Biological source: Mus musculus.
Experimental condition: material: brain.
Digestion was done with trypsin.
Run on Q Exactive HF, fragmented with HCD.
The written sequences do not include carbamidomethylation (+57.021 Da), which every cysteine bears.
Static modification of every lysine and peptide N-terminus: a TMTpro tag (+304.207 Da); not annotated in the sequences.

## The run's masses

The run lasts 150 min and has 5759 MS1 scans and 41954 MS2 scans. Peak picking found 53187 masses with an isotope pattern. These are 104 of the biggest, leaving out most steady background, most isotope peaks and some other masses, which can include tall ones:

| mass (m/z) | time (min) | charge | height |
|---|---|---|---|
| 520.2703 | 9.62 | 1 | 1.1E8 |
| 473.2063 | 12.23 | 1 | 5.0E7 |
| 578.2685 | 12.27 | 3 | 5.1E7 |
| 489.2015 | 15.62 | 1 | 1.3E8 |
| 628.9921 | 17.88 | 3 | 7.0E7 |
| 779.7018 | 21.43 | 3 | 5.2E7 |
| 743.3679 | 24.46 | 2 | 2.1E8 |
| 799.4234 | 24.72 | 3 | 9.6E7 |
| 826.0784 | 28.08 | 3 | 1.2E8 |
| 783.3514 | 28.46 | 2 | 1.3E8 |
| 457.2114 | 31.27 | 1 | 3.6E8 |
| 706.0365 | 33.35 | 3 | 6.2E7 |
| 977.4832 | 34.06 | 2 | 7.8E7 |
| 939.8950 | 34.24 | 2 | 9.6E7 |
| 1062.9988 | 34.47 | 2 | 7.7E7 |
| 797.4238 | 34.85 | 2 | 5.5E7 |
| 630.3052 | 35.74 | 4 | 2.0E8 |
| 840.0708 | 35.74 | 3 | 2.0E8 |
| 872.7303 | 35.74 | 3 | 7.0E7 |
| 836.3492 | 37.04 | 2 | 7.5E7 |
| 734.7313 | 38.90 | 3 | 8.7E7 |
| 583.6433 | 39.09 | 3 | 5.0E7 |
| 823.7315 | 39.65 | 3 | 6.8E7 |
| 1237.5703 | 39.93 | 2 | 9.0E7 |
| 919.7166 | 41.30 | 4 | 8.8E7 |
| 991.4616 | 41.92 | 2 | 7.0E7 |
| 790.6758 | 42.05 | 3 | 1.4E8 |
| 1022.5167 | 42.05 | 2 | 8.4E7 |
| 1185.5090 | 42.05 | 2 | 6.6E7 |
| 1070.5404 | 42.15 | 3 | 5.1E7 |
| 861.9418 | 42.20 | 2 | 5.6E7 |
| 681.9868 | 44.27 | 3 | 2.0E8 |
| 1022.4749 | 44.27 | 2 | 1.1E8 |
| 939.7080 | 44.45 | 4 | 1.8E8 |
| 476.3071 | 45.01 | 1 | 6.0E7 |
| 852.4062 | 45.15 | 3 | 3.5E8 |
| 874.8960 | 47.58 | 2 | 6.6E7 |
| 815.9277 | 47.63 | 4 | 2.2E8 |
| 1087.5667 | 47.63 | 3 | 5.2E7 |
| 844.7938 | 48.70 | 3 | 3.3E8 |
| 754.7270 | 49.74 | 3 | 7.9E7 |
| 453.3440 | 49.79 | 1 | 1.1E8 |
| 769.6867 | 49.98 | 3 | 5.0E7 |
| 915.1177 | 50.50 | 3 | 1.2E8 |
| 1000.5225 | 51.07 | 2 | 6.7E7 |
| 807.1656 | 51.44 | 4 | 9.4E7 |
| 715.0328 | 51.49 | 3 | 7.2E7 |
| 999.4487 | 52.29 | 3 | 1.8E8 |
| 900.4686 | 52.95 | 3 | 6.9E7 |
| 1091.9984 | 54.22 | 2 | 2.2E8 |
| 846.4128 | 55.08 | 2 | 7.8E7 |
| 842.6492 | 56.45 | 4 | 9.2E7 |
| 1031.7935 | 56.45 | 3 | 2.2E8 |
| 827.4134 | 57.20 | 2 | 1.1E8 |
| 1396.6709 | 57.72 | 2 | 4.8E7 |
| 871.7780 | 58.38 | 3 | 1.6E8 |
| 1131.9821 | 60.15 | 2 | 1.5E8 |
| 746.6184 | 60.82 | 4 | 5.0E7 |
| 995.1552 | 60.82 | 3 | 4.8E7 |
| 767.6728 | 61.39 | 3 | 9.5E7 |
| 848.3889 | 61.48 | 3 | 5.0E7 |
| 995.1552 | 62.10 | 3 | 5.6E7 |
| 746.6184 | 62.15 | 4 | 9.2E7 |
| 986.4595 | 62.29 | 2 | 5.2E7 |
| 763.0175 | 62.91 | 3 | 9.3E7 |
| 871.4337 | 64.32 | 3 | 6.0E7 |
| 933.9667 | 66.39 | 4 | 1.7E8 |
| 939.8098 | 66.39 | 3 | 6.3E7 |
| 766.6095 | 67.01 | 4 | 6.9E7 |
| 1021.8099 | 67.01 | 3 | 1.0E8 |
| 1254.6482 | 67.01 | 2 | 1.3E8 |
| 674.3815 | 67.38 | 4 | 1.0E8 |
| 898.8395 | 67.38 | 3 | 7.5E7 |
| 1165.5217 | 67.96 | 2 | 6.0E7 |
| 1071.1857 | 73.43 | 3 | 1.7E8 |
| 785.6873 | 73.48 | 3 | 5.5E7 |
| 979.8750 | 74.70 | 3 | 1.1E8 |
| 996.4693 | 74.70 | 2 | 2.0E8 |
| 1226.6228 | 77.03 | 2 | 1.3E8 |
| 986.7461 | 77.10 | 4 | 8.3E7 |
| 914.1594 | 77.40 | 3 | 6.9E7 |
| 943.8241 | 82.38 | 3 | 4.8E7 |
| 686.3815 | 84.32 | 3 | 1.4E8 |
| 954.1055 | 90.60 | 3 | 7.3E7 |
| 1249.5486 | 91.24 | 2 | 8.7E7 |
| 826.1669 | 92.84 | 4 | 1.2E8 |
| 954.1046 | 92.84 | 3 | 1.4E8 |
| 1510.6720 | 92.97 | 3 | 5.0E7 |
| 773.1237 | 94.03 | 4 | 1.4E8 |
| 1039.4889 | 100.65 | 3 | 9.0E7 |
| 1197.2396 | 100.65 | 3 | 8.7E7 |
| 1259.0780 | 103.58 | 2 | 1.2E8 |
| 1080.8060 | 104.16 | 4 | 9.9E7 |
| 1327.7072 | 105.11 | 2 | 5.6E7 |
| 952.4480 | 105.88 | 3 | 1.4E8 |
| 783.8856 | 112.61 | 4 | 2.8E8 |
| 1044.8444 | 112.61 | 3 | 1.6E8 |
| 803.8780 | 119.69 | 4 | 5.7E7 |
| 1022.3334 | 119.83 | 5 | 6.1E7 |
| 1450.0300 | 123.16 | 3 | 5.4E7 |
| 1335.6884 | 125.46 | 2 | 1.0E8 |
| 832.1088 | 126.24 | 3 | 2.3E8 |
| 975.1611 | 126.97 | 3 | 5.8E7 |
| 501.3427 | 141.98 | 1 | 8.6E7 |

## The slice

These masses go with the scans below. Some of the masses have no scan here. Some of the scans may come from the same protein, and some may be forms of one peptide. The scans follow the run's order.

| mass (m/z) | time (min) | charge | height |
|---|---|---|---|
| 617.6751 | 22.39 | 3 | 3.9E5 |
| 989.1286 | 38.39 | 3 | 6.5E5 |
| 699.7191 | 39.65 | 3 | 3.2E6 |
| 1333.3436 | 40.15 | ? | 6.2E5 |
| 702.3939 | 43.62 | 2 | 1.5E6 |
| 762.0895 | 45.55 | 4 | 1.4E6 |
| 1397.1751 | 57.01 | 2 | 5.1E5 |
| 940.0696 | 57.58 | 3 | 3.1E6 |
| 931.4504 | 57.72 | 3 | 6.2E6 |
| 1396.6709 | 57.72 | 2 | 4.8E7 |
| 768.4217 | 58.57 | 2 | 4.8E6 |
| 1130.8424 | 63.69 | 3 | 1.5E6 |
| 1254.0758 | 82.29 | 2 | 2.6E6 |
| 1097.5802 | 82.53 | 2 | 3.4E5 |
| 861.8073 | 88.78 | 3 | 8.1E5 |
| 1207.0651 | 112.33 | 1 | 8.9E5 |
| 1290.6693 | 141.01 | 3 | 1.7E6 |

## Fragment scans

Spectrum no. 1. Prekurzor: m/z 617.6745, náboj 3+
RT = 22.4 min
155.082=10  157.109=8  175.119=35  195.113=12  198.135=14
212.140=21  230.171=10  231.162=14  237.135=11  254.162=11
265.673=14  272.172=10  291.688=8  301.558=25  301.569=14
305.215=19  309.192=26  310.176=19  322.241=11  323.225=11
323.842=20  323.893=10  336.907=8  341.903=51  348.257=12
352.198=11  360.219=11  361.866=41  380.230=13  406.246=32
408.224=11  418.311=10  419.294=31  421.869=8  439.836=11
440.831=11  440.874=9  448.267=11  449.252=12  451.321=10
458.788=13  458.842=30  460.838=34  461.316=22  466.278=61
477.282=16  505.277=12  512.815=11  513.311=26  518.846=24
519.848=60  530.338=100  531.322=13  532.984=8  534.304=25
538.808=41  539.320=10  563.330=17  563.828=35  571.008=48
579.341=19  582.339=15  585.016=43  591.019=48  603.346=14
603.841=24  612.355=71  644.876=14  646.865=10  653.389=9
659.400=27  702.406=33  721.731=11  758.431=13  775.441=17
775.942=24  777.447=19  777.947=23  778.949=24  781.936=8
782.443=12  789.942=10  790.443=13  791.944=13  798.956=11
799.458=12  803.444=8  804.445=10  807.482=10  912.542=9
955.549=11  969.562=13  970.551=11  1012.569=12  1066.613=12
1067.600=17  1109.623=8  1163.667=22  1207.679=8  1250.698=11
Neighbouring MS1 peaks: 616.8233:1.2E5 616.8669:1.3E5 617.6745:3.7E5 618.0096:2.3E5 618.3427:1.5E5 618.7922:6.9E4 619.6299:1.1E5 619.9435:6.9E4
Shortlist: {"RS(ph)PPGPGVPRPPPR": "99%"}
From: Transmembrane protein 163 (Tmem163, Q8C996)
Matched peaks:
175.119,y1 +R
272.172,y2 +P
466.278,y4 +PP
360.219,y6(2+) +PR
563.828,y11(2+)
612.355,y12(2+) +P
461.316,b1 +R
231.162,b1(2+)
157.109,y1-H2O
254.162,y2-H2O
352.198,y3-NH3
448.267,y4-H2O
449.252,y4-NH3
702.406,y6-NH3
955.549,y9-NH3
1012.569,y10-NH3
1109.623,y11-NH3
603.841,y12-NH3(2+)
646.865,y13-H3PO4(2+)
530.338,b2-H3PO4
265.673,b2-H3PO4(2+)
585.016,precursor-H3PO4(3+)
408.224,internal-PGPGV
505.277,internal-PPGPGV
305.215,whole tag

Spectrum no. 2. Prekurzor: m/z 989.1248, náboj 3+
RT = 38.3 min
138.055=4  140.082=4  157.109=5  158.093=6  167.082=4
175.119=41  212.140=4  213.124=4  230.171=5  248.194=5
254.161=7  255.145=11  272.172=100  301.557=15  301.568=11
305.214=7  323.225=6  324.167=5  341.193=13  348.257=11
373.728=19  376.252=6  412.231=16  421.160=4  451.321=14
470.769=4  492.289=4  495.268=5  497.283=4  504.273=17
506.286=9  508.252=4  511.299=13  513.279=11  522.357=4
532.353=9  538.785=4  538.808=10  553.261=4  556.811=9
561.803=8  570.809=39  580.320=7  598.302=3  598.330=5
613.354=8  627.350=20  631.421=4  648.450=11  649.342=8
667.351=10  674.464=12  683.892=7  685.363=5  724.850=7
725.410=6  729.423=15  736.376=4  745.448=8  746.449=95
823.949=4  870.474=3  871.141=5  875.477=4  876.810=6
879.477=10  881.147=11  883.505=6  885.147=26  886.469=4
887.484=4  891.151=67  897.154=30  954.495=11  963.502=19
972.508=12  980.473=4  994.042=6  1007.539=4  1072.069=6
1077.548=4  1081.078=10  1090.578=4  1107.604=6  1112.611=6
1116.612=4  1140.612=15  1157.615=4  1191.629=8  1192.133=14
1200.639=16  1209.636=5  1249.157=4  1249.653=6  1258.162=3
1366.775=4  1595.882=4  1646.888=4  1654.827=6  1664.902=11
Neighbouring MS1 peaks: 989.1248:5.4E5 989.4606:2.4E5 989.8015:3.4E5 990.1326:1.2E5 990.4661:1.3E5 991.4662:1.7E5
Shortlist: {"ARVDHGAEIITQS(ph)PS(ph)RSSVAS(ph)PR": "65%", "ARVDHGAEIIT(ph)QS(ph)PSRSSVAS(ph)PR": "15%", "ARVDHGAEIIT(ph)QSPS(ph)RSSVAS(ph)PR": "10%"}
Same sequence; the site is what is uncertain.
From: Microtubule-associated protein 2 (Map2, P20357)
Matched peaks under the best match:
175.119,y1 +R
272.172,y2 +P
376.252,b1 +A
532.353,b2 +R
631.421,b3 +V
746.449,b4 +D
373.728,b4(2+)
883.505,b5 +H
470.769,b6(2+) +G
506.286,b7(2+) +A
1140.612,b8 +E
570.809,b8(2+)
627.350,b9(2+) +I
1366.775,b10 +I
683.892,b10(2+)
1595.882,b12 +TQ
157.109,y1-H2O
158.093,y1-NH3
254.161,y2-H2O
255.145,y2-NH3
341.193,y3-H3PO4
421.160,y3-H2O
412.231,y4-H3PO4
511.299,y5-H3PO4
598.330,y6-H3PO4
685.363,y7-H3PO4
553.261,y10-H3PO4(2+)
729.423,b4-NH3
497.283,b7-H2O(2+)
561.803,b8-H2O(2+)
725.410,b11-H2O(2+)
1664.902,b13-H3PO4
348.257,a1
1112.611,a8
305.214,whole tag

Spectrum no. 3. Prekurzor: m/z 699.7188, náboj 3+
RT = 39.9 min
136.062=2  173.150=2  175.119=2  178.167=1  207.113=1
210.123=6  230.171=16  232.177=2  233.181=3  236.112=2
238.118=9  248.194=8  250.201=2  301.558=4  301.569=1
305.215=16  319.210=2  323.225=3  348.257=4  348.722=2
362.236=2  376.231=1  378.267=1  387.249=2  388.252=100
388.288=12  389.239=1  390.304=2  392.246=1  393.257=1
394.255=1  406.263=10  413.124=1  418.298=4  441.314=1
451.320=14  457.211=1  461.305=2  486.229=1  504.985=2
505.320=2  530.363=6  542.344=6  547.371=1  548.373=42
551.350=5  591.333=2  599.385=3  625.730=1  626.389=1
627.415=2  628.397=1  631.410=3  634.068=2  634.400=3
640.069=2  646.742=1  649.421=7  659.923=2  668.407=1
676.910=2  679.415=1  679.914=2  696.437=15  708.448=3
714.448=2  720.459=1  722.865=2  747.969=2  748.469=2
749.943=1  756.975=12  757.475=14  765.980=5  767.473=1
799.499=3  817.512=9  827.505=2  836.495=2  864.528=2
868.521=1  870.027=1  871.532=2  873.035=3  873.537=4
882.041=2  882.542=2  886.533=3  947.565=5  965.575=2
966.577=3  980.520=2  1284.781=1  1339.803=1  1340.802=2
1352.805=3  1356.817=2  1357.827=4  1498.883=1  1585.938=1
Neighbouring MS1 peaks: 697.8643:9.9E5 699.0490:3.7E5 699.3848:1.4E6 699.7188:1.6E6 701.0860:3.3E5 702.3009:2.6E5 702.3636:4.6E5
Shortlist: {"T(ph)PPKS(ph)PATPK selected as M+1": "99%"}
From: Microtubule-associated protein 2 (Map2, P20357)
Matched peaks:
451.320,y1 +K
548.373,y2 +P
649.421,y3 +T
720.459,y4 +A
817.512,y5 +P
486.229,b1 +T(ph)
530.363,y2-H2O
631.410,y3-H2O
799.499,y5-H2O
886.533,y6-H3PO4
659.923,y7-H3PO4(2+)
708.448,y8-H3PO4(2+)
756.975,y9-H3PO4(2+)
591.333,b5-H3PO4(2+)
627.415,internal-PPK
305.215,whole tag
757.475,y9-H3PO4(2+) M+1

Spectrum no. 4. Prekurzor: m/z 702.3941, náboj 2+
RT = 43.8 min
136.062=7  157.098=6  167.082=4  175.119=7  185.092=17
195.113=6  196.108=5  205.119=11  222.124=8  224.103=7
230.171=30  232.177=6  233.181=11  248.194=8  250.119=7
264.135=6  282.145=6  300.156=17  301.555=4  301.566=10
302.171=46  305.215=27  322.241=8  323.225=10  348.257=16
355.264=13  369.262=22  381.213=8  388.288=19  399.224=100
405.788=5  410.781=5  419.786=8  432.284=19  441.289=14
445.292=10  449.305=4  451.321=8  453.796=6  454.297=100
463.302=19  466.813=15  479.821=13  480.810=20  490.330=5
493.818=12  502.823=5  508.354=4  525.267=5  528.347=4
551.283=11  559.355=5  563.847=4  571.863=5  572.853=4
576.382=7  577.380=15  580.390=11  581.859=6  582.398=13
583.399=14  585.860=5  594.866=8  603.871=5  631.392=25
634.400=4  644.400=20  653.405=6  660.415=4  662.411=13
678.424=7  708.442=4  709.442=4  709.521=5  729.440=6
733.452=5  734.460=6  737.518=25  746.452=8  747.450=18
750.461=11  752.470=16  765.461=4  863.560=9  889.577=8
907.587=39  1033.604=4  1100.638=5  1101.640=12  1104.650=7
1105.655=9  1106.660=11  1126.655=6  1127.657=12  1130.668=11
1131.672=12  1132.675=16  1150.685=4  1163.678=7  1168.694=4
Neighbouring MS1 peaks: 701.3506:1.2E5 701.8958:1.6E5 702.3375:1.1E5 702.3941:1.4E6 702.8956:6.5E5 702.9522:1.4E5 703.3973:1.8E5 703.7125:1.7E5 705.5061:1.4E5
Shortlist: {"KTS(ph)PPSV": "95%"}
From: Puromycin-sensitive aminopeptidase (Npepps, Q11011)
Matched peaks:
205.119,y2 +SV
302.171,y3 +P
399.224,y4 +P
737.518,b1 +K
381.213,y4-H2O
907.587,b3-H3PO4
502.823,b4-H3PO4(2+)
594.866,b6-H3PO4(2+)
709.521,a1
653.405,precursor-H3PO4(2+)
264.135,internal-PPS-H2O
282.145,internal-PPS
305.215,whole tag

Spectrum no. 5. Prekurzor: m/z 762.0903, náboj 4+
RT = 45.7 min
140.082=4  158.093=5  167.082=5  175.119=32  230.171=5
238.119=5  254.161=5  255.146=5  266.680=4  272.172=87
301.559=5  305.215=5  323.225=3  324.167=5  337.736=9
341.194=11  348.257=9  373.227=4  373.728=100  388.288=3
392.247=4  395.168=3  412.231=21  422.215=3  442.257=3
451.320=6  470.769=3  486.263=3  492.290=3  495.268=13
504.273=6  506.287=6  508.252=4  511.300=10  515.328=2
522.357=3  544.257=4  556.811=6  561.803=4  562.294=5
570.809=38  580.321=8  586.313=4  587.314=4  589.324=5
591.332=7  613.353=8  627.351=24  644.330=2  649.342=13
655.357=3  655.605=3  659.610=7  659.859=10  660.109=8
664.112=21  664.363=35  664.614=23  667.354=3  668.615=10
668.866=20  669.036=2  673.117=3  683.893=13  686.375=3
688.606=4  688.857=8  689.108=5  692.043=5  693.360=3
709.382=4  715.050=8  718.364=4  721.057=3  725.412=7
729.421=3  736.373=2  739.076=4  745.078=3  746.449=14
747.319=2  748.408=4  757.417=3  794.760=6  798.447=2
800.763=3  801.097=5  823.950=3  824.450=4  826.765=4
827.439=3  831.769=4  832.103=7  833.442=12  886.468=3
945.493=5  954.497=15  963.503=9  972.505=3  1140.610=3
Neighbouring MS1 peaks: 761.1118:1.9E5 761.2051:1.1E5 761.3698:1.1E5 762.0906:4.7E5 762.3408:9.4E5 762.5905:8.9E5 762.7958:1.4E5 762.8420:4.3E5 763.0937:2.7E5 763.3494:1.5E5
Shortlist: {"ARVDHGAEIITQS(ph)PSRS(ph)S(ph)VAS(ph)PR": "15%", "ARVDHGAEIITQS(ph)PS(ph)RSS(ph)VAS(ph)PR": "15%", "ARVDHGAEIITQS(ph)PS(ph)RS(ph)SVAS(ph)PR": "15%", "ARVDHGAEIITQSPS(ph)RS(ph)S(ph)VAS(ph)PR": "10%"}
Same sequence; the site is what is uncertain.
From: Microtubule-associated protein 2 (Map2, P20357), if the peptide is right
Matched peaks under the best match:
175.119,y1 +R
272.172,y2 +P
266.680,b2(2+) +AR
746.449,b4 +VD
373.728,b4(2+)
442.257,b5(2+) +H
470.769,b6(2+) +G
506.287,b7(2+) +A
1140.610,b8 +E
570.809,b8(2+)
627.351,b9(2+) +I
683.893,b10(2+) +I
798.447,b12(2+) +TQ
158.093,y1-NH3
254.161,y2-H2O
255.146,y2-NH3
341.194,y3-H3PO4
412.231,y4-H3PO4
511.300,y5-H3PO4
831.769,y13-NH3(2+)
515.328,b2-NH3
729.421,b4-NH3
561.803,b8-H2O(2+)
562.294,b8-NH3(2+)
725.412,b11-H2O(2+)
348.257,a1
395.168,internal-HGAE
305.215,whole tag

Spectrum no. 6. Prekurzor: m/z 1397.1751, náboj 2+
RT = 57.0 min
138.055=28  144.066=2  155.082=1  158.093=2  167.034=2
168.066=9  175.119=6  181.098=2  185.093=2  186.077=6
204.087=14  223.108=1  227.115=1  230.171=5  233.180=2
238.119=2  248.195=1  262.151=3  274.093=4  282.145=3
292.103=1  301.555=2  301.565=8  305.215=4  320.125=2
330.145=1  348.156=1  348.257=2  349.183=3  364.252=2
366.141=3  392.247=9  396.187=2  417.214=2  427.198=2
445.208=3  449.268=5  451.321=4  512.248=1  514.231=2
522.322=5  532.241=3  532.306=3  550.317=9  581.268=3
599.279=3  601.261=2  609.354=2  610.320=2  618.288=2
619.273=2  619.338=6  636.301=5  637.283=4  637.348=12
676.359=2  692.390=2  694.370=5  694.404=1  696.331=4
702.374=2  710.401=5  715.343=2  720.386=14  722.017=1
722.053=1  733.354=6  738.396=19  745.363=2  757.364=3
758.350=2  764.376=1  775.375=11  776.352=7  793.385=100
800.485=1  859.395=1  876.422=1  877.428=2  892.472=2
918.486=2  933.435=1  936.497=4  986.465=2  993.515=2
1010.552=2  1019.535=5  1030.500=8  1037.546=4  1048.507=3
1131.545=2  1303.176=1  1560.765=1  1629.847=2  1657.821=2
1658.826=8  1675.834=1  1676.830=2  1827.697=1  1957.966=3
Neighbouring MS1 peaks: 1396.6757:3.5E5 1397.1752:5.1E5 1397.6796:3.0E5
Shortlist: {"SGTSTPTTPGSTAITPGT(ph)PPSYSSR selected as M+1": "80%", "SGTSTPTTPGSTAIT(ph)PGTPPSYSSR selected as M+1": "15%"}
Same sequence; the site is what is uncertain.
From: Microtubule-associated protein 2 (Map2, P20357)
Matched peaks under the best match:
175.119,y1 +R
262.151,y2 +S
349.183,y3 +S
512.248,y4 +Y
599.279,y5 +S
696.331,y6 +P
793.385,y7 +P
392.247,b1 +S
449.268,b2 +G
550.317,b3 +T
637.348,b4 +S
738.396,b5 +T
936.497,b7 +PT
1037.546,b8 +T
158.093,y1-NH3
581.268,y5-H2O
775.375,y7-H2O
776.352,y7-NH3
876.422,y8-H3PO4
933.435,y9-H3PO4
1030.500,y10-H3PO4
1131.545,y11-H3PO4
1560.765,y16-H3PO4
1657.821,y17-H3PO4
532.306,b3-H2O
619.338,b4-H2O
720.386,b5-H2O
918.486,b7-H2O
1019.535,b8-H2O
364.252,a1
522.322,a3
609.354,a4
710.401,a5
155.082,internal-PG
185.093,internal-PS
282.145,internal-PPS
330.145,internal-PSY-H2O
348.156,internal-PSY
445.208,internal-PPSY
532.241,internal-PPSYS
619.273,internal-PPSYSS
305.215,whole tag
877.428,y8-H3PO4 M+1
1658.826,y17-H3PO4 M+1

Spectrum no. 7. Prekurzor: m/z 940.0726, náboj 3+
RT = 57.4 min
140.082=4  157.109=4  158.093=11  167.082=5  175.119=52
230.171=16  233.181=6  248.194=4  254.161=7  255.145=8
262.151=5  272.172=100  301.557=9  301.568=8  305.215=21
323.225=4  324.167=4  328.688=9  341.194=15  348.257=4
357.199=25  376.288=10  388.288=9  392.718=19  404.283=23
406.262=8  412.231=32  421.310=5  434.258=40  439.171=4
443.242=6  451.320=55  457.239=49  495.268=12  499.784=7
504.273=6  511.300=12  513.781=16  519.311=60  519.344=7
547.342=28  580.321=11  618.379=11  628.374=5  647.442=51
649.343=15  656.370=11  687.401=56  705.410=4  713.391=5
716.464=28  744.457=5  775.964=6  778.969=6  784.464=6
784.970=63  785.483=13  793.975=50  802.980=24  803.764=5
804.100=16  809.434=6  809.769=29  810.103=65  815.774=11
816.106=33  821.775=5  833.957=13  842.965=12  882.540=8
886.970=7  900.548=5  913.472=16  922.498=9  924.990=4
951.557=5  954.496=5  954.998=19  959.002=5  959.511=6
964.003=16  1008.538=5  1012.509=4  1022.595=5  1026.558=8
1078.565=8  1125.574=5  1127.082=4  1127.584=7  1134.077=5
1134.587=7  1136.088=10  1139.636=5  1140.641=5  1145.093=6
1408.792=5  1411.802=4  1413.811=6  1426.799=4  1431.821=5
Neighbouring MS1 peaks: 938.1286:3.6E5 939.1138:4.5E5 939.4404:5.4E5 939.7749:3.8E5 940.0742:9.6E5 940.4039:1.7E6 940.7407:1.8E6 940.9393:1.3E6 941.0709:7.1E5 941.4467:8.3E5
Shortlist: {"VDHGAEIITQS(ph)PSRS(ph)S(ph)VAS(ph)PR": "20%", "VDHGAEIITQS(ph)PS(ph)RSS(ph)VAS(ph)PR": "15%", "VDHGAEIITQS(ph)PS(ph)RS(ph)SVAS(ph)PR": "15%", "VDHGAEIITQSPS(ph)RS(ph)S(ph)VAS(ph)PR": "10%"}
Same sequence; the site is what is uncertain.
From: Microtubule-associated protein 2 (Map2, P20357), if the peptide is right
Matched peaks under the best match:
175.119,y1 +R
272.172,y2 +P
439.171,y3 +S(ph)
404.283,b1 +V
519.311,b2 +D
656.370,b3 +H
328.688,b3(2+)
713.391,b4 +G
357.199,b4(2+)
392.718,b5(2+) +A
913.472,b6 +E
457.239,b6(2+)
1026.558,b7 +I
513.781,b7(2+)
1139.636,b8 +I
157.109,y1-H2O
158.093,y1-NH3
254.161,y2-H2O
255.145,y2-NH3
341.194,y3-H3PO4
412.231,y4-H3PO4
511.300,y5-H3PO4
1008.538,b7-H2O
376.288,a1
628.374,a3
305.215,whole tag
1140.641,b8 M+1

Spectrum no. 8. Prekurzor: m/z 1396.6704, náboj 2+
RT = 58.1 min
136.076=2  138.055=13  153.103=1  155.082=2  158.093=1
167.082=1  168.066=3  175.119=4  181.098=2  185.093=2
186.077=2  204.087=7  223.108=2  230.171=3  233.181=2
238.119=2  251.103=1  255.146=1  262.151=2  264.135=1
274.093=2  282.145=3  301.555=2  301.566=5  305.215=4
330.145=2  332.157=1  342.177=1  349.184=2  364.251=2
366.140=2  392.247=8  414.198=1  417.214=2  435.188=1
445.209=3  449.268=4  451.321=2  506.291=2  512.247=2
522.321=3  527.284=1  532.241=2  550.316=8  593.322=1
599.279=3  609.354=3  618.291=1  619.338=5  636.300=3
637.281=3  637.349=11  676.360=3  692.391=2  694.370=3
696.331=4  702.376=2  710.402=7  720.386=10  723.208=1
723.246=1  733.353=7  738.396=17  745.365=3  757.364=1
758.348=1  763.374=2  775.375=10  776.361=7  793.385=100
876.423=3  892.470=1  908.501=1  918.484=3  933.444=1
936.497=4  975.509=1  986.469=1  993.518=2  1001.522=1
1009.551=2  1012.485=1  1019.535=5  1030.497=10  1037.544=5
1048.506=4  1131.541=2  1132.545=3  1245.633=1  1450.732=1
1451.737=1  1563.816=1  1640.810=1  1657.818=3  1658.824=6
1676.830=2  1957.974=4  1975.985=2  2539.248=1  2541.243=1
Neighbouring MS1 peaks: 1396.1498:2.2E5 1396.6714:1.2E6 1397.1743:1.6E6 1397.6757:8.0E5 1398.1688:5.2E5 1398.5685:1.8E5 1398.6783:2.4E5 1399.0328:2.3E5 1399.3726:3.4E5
Shortlist: {"SGTSTPTTPGSTAITPGT(ph)PPSYSSR": "90%", "SGTSTPTTPGSTAIT(ph)PGTPPSYSSR": "10%"}
Same sequence; the site is what is uncertain.
From: Microtubule-associated protein 2 (Map2, P20357)
Matched peaks under the best match:
175.119,y1 +R
262.151,y2 +S
349.184,y3 +S
512.247,y4 +Y
599.279,y5 +S
696.331,y6 +P
793.385,y7 +P
392.247,b1 +S
449.268,b2 +G
550.316,b3 +T
637.349,b4 +S
738.396,b5 +T
936.497,b7 +PT
1037.544,b8 +T
1450.732,b13
1563.816,b14 +I
158.093,y1-NH3
332.157,y3-NH3
775.375,y7-H2O
776.361,y7-NH3
876.423,y8-H3PO4
933.444,y9-H3PO4
1030.497,y10-H3PO4
1131.541,y11-H3PO4
1657.818,y17-H3PO4
619.338,b4-H2O
720.386,b5-H2O
918.484,b7-H2O
1019.535,b8-H2O
364.251,a1
522.321,a3
609.354,a4
710.402,a5
908.501,a7
1009.551,a8
155.082,internal-PG
167.082,internal-PS-H2O
185.093,internal-PS
223.108,internal-SY-CO
251.103,internal-SY
264.135,internal-PPS-H2O
282.145,internal-PPS
414.198,internal-PGSTA
435.188,internal-PSYS
445.209,internal-PPSY
527.284,internal-PGSTAI
532.241,internal-PPSYS
136.076,Imm-Y
305.215,whole tag
1132.545,y11-H3PO4 M+1
1451.737,b13 M+1

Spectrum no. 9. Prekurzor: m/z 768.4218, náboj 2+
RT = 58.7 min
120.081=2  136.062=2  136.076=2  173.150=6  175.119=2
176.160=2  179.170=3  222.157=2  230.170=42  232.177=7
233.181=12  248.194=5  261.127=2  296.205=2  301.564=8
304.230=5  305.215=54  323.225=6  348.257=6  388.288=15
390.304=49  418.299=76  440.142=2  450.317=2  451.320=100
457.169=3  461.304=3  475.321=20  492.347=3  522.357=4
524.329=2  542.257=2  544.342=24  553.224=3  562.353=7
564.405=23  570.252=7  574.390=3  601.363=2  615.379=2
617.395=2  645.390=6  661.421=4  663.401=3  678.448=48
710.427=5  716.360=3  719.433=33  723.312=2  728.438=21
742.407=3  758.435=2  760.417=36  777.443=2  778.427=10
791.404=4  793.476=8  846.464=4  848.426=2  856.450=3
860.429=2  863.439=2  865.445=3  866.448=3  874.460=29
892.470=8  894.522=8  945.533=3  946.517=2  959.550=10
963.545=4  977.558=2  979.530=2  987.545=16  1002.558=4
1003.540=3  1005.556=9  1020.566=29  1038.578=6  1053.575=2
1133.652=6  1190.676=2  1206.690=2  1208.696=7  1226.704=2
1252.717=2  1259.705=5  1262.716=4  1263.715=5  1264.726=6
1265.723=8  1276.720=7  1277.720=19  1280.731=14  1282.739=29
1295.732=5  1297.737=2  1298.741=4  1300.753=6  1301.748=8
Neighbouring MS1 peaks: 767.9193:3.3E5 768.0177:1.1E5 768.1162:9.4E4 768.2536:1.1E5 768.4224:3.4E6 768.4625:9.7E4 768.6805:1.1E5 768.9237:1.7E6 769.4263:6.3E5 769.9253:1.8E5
Shortlist: {"IGS(ph)TDNIK": "85%", "IGST(ph)DNIK": "15%"}
Same sequence; the site is what is uncertain.
From: Microtubule-associated protein 2 (Map2, P20357)
Matched peaks under the best match:
451.320,y1 +K
564.405,y2 +I
678.448,y3 +N
793.476,y4 +D
894.522,y5 +T
418.299,b1 +I
475.321,b2 +G
661.421,y3-NH3
963.545,y6-H3PO4
1020.566,y7-H3PO4
544.342,b3-H3PO4
645.390,b4-H3PO4
760.417,b5-H3PO4
874.460,b6-H3PO4
987.545,b7-H3PO4
390.304,a1
719.433,precursor-H3PO4(2+)
305.215,whole tag

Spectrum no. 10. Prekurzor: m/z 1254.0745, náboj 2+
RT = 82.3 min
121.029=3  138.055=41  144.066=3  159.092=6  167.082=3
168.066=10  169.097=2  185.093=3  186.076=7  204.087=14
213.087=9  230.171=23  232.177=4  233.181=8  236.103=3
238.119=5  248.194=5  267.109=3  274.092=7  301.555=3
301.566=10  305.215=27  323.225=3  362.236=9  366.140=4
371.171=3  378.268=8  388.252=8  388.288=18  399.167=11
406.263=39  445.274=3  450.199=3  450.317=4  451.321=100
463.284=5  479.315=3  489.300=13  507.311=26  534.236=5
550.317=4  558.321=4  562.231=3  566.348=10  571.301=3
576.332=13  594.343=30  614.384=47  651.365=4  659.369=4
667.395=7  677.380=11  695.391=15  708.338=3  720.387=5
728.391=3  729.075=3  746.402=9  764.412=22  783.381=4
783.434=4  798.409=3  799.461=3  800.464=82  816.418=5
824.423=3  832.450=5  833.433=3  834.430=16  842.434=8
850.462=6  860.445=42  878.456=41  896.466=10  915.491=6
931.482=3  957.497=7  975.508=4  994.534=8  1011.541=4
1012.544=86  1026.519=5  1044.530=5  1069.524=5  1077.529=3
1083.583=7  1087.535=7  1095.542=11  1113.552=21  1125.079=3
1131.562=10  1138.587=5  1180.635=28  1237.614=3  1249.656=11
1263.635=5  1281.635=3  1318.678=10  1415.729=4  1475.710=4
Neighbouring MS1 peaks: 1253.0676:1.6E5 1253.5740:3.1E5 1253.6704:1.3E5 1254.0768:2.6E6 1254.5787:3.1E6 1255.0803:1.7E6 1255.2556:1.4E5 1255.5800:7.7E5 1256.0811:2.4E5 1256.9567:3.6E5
Shortlist: {"TTSTSNPS(ph)S(ph)PAPDWYK": "75%", "TTSTS(ph)NPSS(ph)PAPDWYK": "25%"}
Same sequence; the site is what is uncertain.
From: Transcriptional regulator ATRX (Atrx, Q61687)
Matched peaks under the best match:
451.321,y1 +K
614.384,y2 +Y
800.464,y3 +W
915.491,y4 +D
1012.544,y5 +P
1083.583,y6 +A
1180.635,y7 +P
406.263,b1 +T
507.311,b2 +T
594.343,b3 +S
695.391,b4 +T
896.466,b6 +SN
783.434,y3-NH3
994.534,y5-H2O
1249.656,y8-H3PO4
489.300,b2-H2O
576.332,b3-H2O
677.380,b4-H2O
764.412,b5-H2O
878.456,b6-H2O
975.508,b7-H2O
378.268,a1
479.315,a2
566.348,a3
667.395,a4
169.097,internal-PA
185.093,internal-PD-CO
213.087,internal-PD
399.167,internal-PDW
562.231,internal-PDWY
159.092,Imm-W
305.215,whole tag

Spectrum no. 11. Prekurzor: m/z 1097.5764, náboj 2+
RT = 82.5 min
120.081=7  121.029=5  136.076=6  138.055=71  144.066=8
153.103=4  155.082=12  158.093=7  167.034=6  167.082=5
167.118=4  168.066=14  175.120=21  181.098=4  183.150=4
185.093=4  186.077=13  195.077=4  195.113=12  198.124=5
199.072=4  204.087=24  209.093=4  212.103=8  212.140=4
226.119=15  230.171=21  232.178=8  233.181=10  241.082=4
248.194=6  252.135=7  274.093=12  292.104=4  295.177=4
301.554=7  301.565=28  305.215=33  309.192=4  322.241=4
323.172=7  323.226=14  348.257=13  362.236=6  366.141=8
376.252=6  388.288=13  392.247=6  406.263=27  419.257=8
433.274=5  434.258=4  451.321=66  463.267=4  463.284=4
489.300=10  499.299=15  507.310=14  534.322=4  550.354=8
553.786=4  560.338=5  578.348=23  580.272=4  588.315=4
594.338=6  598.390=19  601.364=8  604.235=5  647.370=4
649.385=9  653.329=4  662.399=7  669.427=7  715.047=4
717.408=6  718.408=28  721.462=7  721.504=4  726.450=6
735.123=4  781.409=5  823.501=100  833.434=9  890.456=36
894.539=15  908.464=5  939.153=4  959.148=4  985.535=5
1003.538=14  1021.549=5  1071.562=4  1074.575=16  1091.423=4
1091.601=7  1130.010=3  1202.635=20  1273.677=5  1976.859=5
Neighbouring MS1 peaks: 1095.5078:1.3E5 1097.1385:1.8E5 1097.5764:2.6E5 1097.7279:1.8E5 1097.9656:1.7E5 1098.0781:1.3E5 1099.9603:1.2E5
Shortlist: {"TTAAS(ph)GDLAQAPGAFK": "99%"}
From: Microtubule-associated protein 2 (Map2, P20357)
Matched peaks:
451.321,y1 +K
598.390,y2 +F
669.427,y3 +A
726.450,y4 +G
823.501,y5 +P
894.539,y6 +A
406.263,b1 +T
507.310,b2 +T
578.348,b3 +A
649.385,b4 +A
489.300,b2-H2O
560.338,b3-H2O
718.408,b5-H3PO4
890.456,b7-H3PO4
1003.538,b8-H3PO4
1074.575,b9-H3PO4
1202.635,b10-H3PO4
1273.677,b11-H3PO4
550.354,a3
226.119,internal-APG
120.081,Imm-F
305.215,whole tag

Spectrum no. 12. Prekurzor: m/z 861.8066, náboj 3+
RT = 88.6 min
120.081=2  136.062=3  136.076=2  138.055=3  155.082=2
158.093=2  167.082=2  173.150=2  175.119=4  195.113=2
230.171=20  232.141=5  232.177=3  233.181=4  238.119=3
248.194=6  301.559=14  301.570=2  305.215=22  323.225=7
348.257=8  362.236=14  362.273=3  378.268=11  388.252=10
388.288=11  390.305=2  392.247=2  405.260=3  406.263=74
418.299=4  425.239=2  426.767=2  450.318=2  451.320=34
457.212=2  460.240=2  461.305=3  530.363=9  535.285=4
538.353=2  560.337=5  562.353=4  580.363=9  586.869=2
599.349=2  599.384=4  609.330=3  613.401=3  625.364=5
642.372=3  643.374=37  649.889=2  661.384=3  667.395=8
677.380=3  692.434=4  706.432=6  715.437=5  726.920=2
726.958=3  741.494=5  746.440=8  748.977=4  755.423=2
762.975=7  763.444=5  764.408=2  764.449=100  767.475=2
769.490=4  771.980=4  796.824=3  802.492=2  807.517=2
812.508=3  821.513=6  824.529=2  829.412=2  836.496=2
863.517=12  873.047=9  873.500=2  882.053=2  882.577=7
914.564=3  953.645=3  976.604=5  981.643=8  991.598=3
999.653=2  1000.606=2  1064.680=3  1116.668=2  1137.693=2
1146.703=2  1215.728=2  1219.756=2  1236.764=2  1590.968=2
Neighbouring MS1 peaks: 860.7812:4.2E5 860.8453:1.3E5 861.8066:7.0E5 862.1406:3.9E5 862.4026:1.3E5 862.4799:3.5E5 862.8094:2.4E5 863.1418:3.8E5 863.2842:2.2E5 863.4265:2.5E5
Shortlist: {"TPGT(ph)PKS(ph)GILVPSEK": "99%"}
From: Microtubule-associated protein 2 (Map2, P20357)
Matched peaks:
451.320,y1 +K
580.363,y2 +E
667.395,y3 +S
764.449,y4 +P
863.517,y5 +V
976.604,y6 +L
1146.703,y8 +GI
873.500,y10(2+) +KS(ph)
406.263,b1 +T
560.337,b3 +PG
562.353,y2-H2O
746.440,y4-H2O
1215.728,y9-H3PO4
873.047,y11-H3PO4(2+)
643.374,b4-H3PO4
586.869,b6-H3PO4(2+)
755.423,b9-H3PO4(2+)
378.268,a1
155.082,internal-PG
530.363,internal-PK
305.215,whole tag

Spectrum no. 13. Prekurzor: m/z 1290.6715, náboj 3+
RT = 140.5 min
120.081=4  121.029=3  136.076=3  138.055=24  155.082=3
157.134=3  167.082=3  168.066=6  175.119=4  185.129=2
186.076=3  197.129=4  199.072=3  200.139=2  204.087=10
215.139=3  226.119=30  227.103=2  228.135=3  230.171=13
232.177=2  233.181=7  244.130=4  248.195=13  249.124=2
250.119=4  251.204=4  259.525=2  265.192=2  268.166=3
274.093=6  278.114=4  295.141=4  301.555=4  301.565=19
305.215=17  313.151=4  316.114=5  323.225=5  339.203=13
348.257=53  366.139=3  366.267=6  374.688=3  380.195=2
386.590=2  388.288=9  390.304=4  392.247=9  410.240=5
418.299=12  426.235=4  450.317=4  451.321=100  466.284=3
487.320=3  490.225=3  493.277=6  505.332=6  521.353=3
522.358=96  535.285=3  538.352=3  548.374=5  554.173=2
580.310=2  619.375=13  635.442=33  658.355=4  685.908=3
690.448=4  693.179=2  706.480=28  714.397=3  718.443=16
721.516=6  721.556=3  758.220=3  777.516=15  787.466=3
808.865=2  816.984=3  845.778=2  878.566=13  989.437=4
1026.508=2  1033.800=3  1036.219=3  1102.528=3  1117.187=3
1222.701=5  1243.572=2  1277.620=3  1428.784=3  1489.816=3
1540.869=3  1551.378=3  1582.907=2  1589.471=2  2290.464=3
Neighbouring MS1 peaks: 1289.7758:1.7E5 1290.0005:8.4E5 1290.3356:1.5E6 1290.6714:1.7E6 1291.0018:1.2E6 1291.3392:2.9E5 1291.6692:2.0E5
Shortlist: {"LSNVSS(ph)SGSINLLES(ph)PQLATLAEDVTAALAK selected as M+2": "20%", "LSNVS(ph)SSGSINLLES(ph)PQLATLAEDVTAALAK selected as M+2": "15%", "LSNVSSS(ph)GSINLLES(ph)PQLATLAEDVTAALAK selected as M+2": "15%", "LSNVSS(ph)SGSINLLESPQLAT(ph)LAEDVTAALAK selected as M+2": "5%"}
Same sequence; the site is what is uncertain.
From: Microtubule-associated protein 2 (Map2, P20357), if the peptide is right
Matched peaks under the best match:
451.321,y1 +K
522.358,y2 +A
635.442,y3 +L
706.480,y4 +A
777.516,y5 +A
878.566,y6 +T
418.299,b1 +L
505.332,b2 +S
619.375,b3 +N
718.443,b4 +V
487.320,b2-H2O
787.466,b5-H2O
390.304,a1
690.448,a4
157.134,internal-LA-CO
185.129,internal-LA
197.129,internal-TL-H2O
200.139,internal-IN-CO
215.139,internal-TL
226.119,internal-PQ
228.135,internal-IN
244.130,internal-TAA
316.114,internal-AED
339.203,internal-PQL
410.240,internal-PQLA
305.215,whole tag

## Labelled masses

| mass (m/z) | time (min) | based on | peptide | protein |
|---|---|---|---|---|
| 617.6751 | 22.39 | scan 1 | RS(ph)PPGPGVPRPPPR | Tmem163 |
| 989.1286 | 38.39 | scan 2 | ARVDHGAEIITQS(ph)PS(ph)RSSVAS(ph)PR (site uncertain) | Map2 |
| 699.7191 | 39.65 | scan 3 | T(ph)PPKS(ph)PATPK selected as M+1 | Map2 |
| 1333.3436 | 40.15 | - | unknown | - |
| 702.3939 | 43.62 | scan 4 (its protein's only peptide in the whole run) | KTS(ph)PPSV | Npepps (rests on one peptide) |
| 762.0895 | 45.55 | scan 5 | ARVDHGAEIITQS(ph)PSRS(ph)S(ph)VAS(ph)PR (only a guess) | Map2, if the peptide is right |
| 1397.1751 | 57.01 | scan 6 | SGTSTPTTPGSTAITPGT(ph)PPSYSSR selected as M+1 (site uncertain) | Map2 |
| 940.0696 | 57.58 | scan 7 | VDHGAEIITQS(ph)PSRS(ph)S(ph)VAS(ph)PR (only a guess) | Map2, if the peptide is right |
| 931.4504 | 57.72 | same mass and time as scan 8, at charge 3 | SGTSTPTTPGSTAITPGT(ph)PPSYSSR (site uncertain) | Map2 |
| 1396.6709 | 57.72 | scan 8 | SGTSTPTTPGSTAITPGT(ph)PPSYSSR (site uncertain) | Map2 |
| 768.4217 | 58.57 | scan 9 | IGS(ph)TDNIK (site uncertain) | Map2 |
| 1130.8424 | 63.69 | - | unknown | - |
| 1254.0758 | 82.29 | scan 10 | TTSTSNPS(ph)S(ph)PAPDWYK (site uncertain) | Atrx |
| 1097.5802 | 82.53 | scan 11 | TTAAS(ph)GDLAQAPGAFK | Map2 |
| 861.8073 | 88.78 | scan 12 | TPGT(ph)PKS(ph)GILVPSEK | Map2 |
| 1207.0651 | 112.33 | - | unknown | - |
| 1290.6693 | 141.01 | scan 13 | LSNVSS(ph)SGSINLLES(ph)PQLATLAEDVTAALAK selected as M+2 (only a guess) | Map2, if the peptide is right |

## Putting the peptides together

- Scans 2, 3, 6, 8, 9, 11 and 12: 6 peptides of Microtubule-associated protein 2 (Map2, P20357). These scans cover residues 1511-1526, 1592-1616, 1629-1643, 1650-1659, 1678-1685 and 1771-1793 of its 1828 residues. Scans 5, 7 and 13 may belong here too.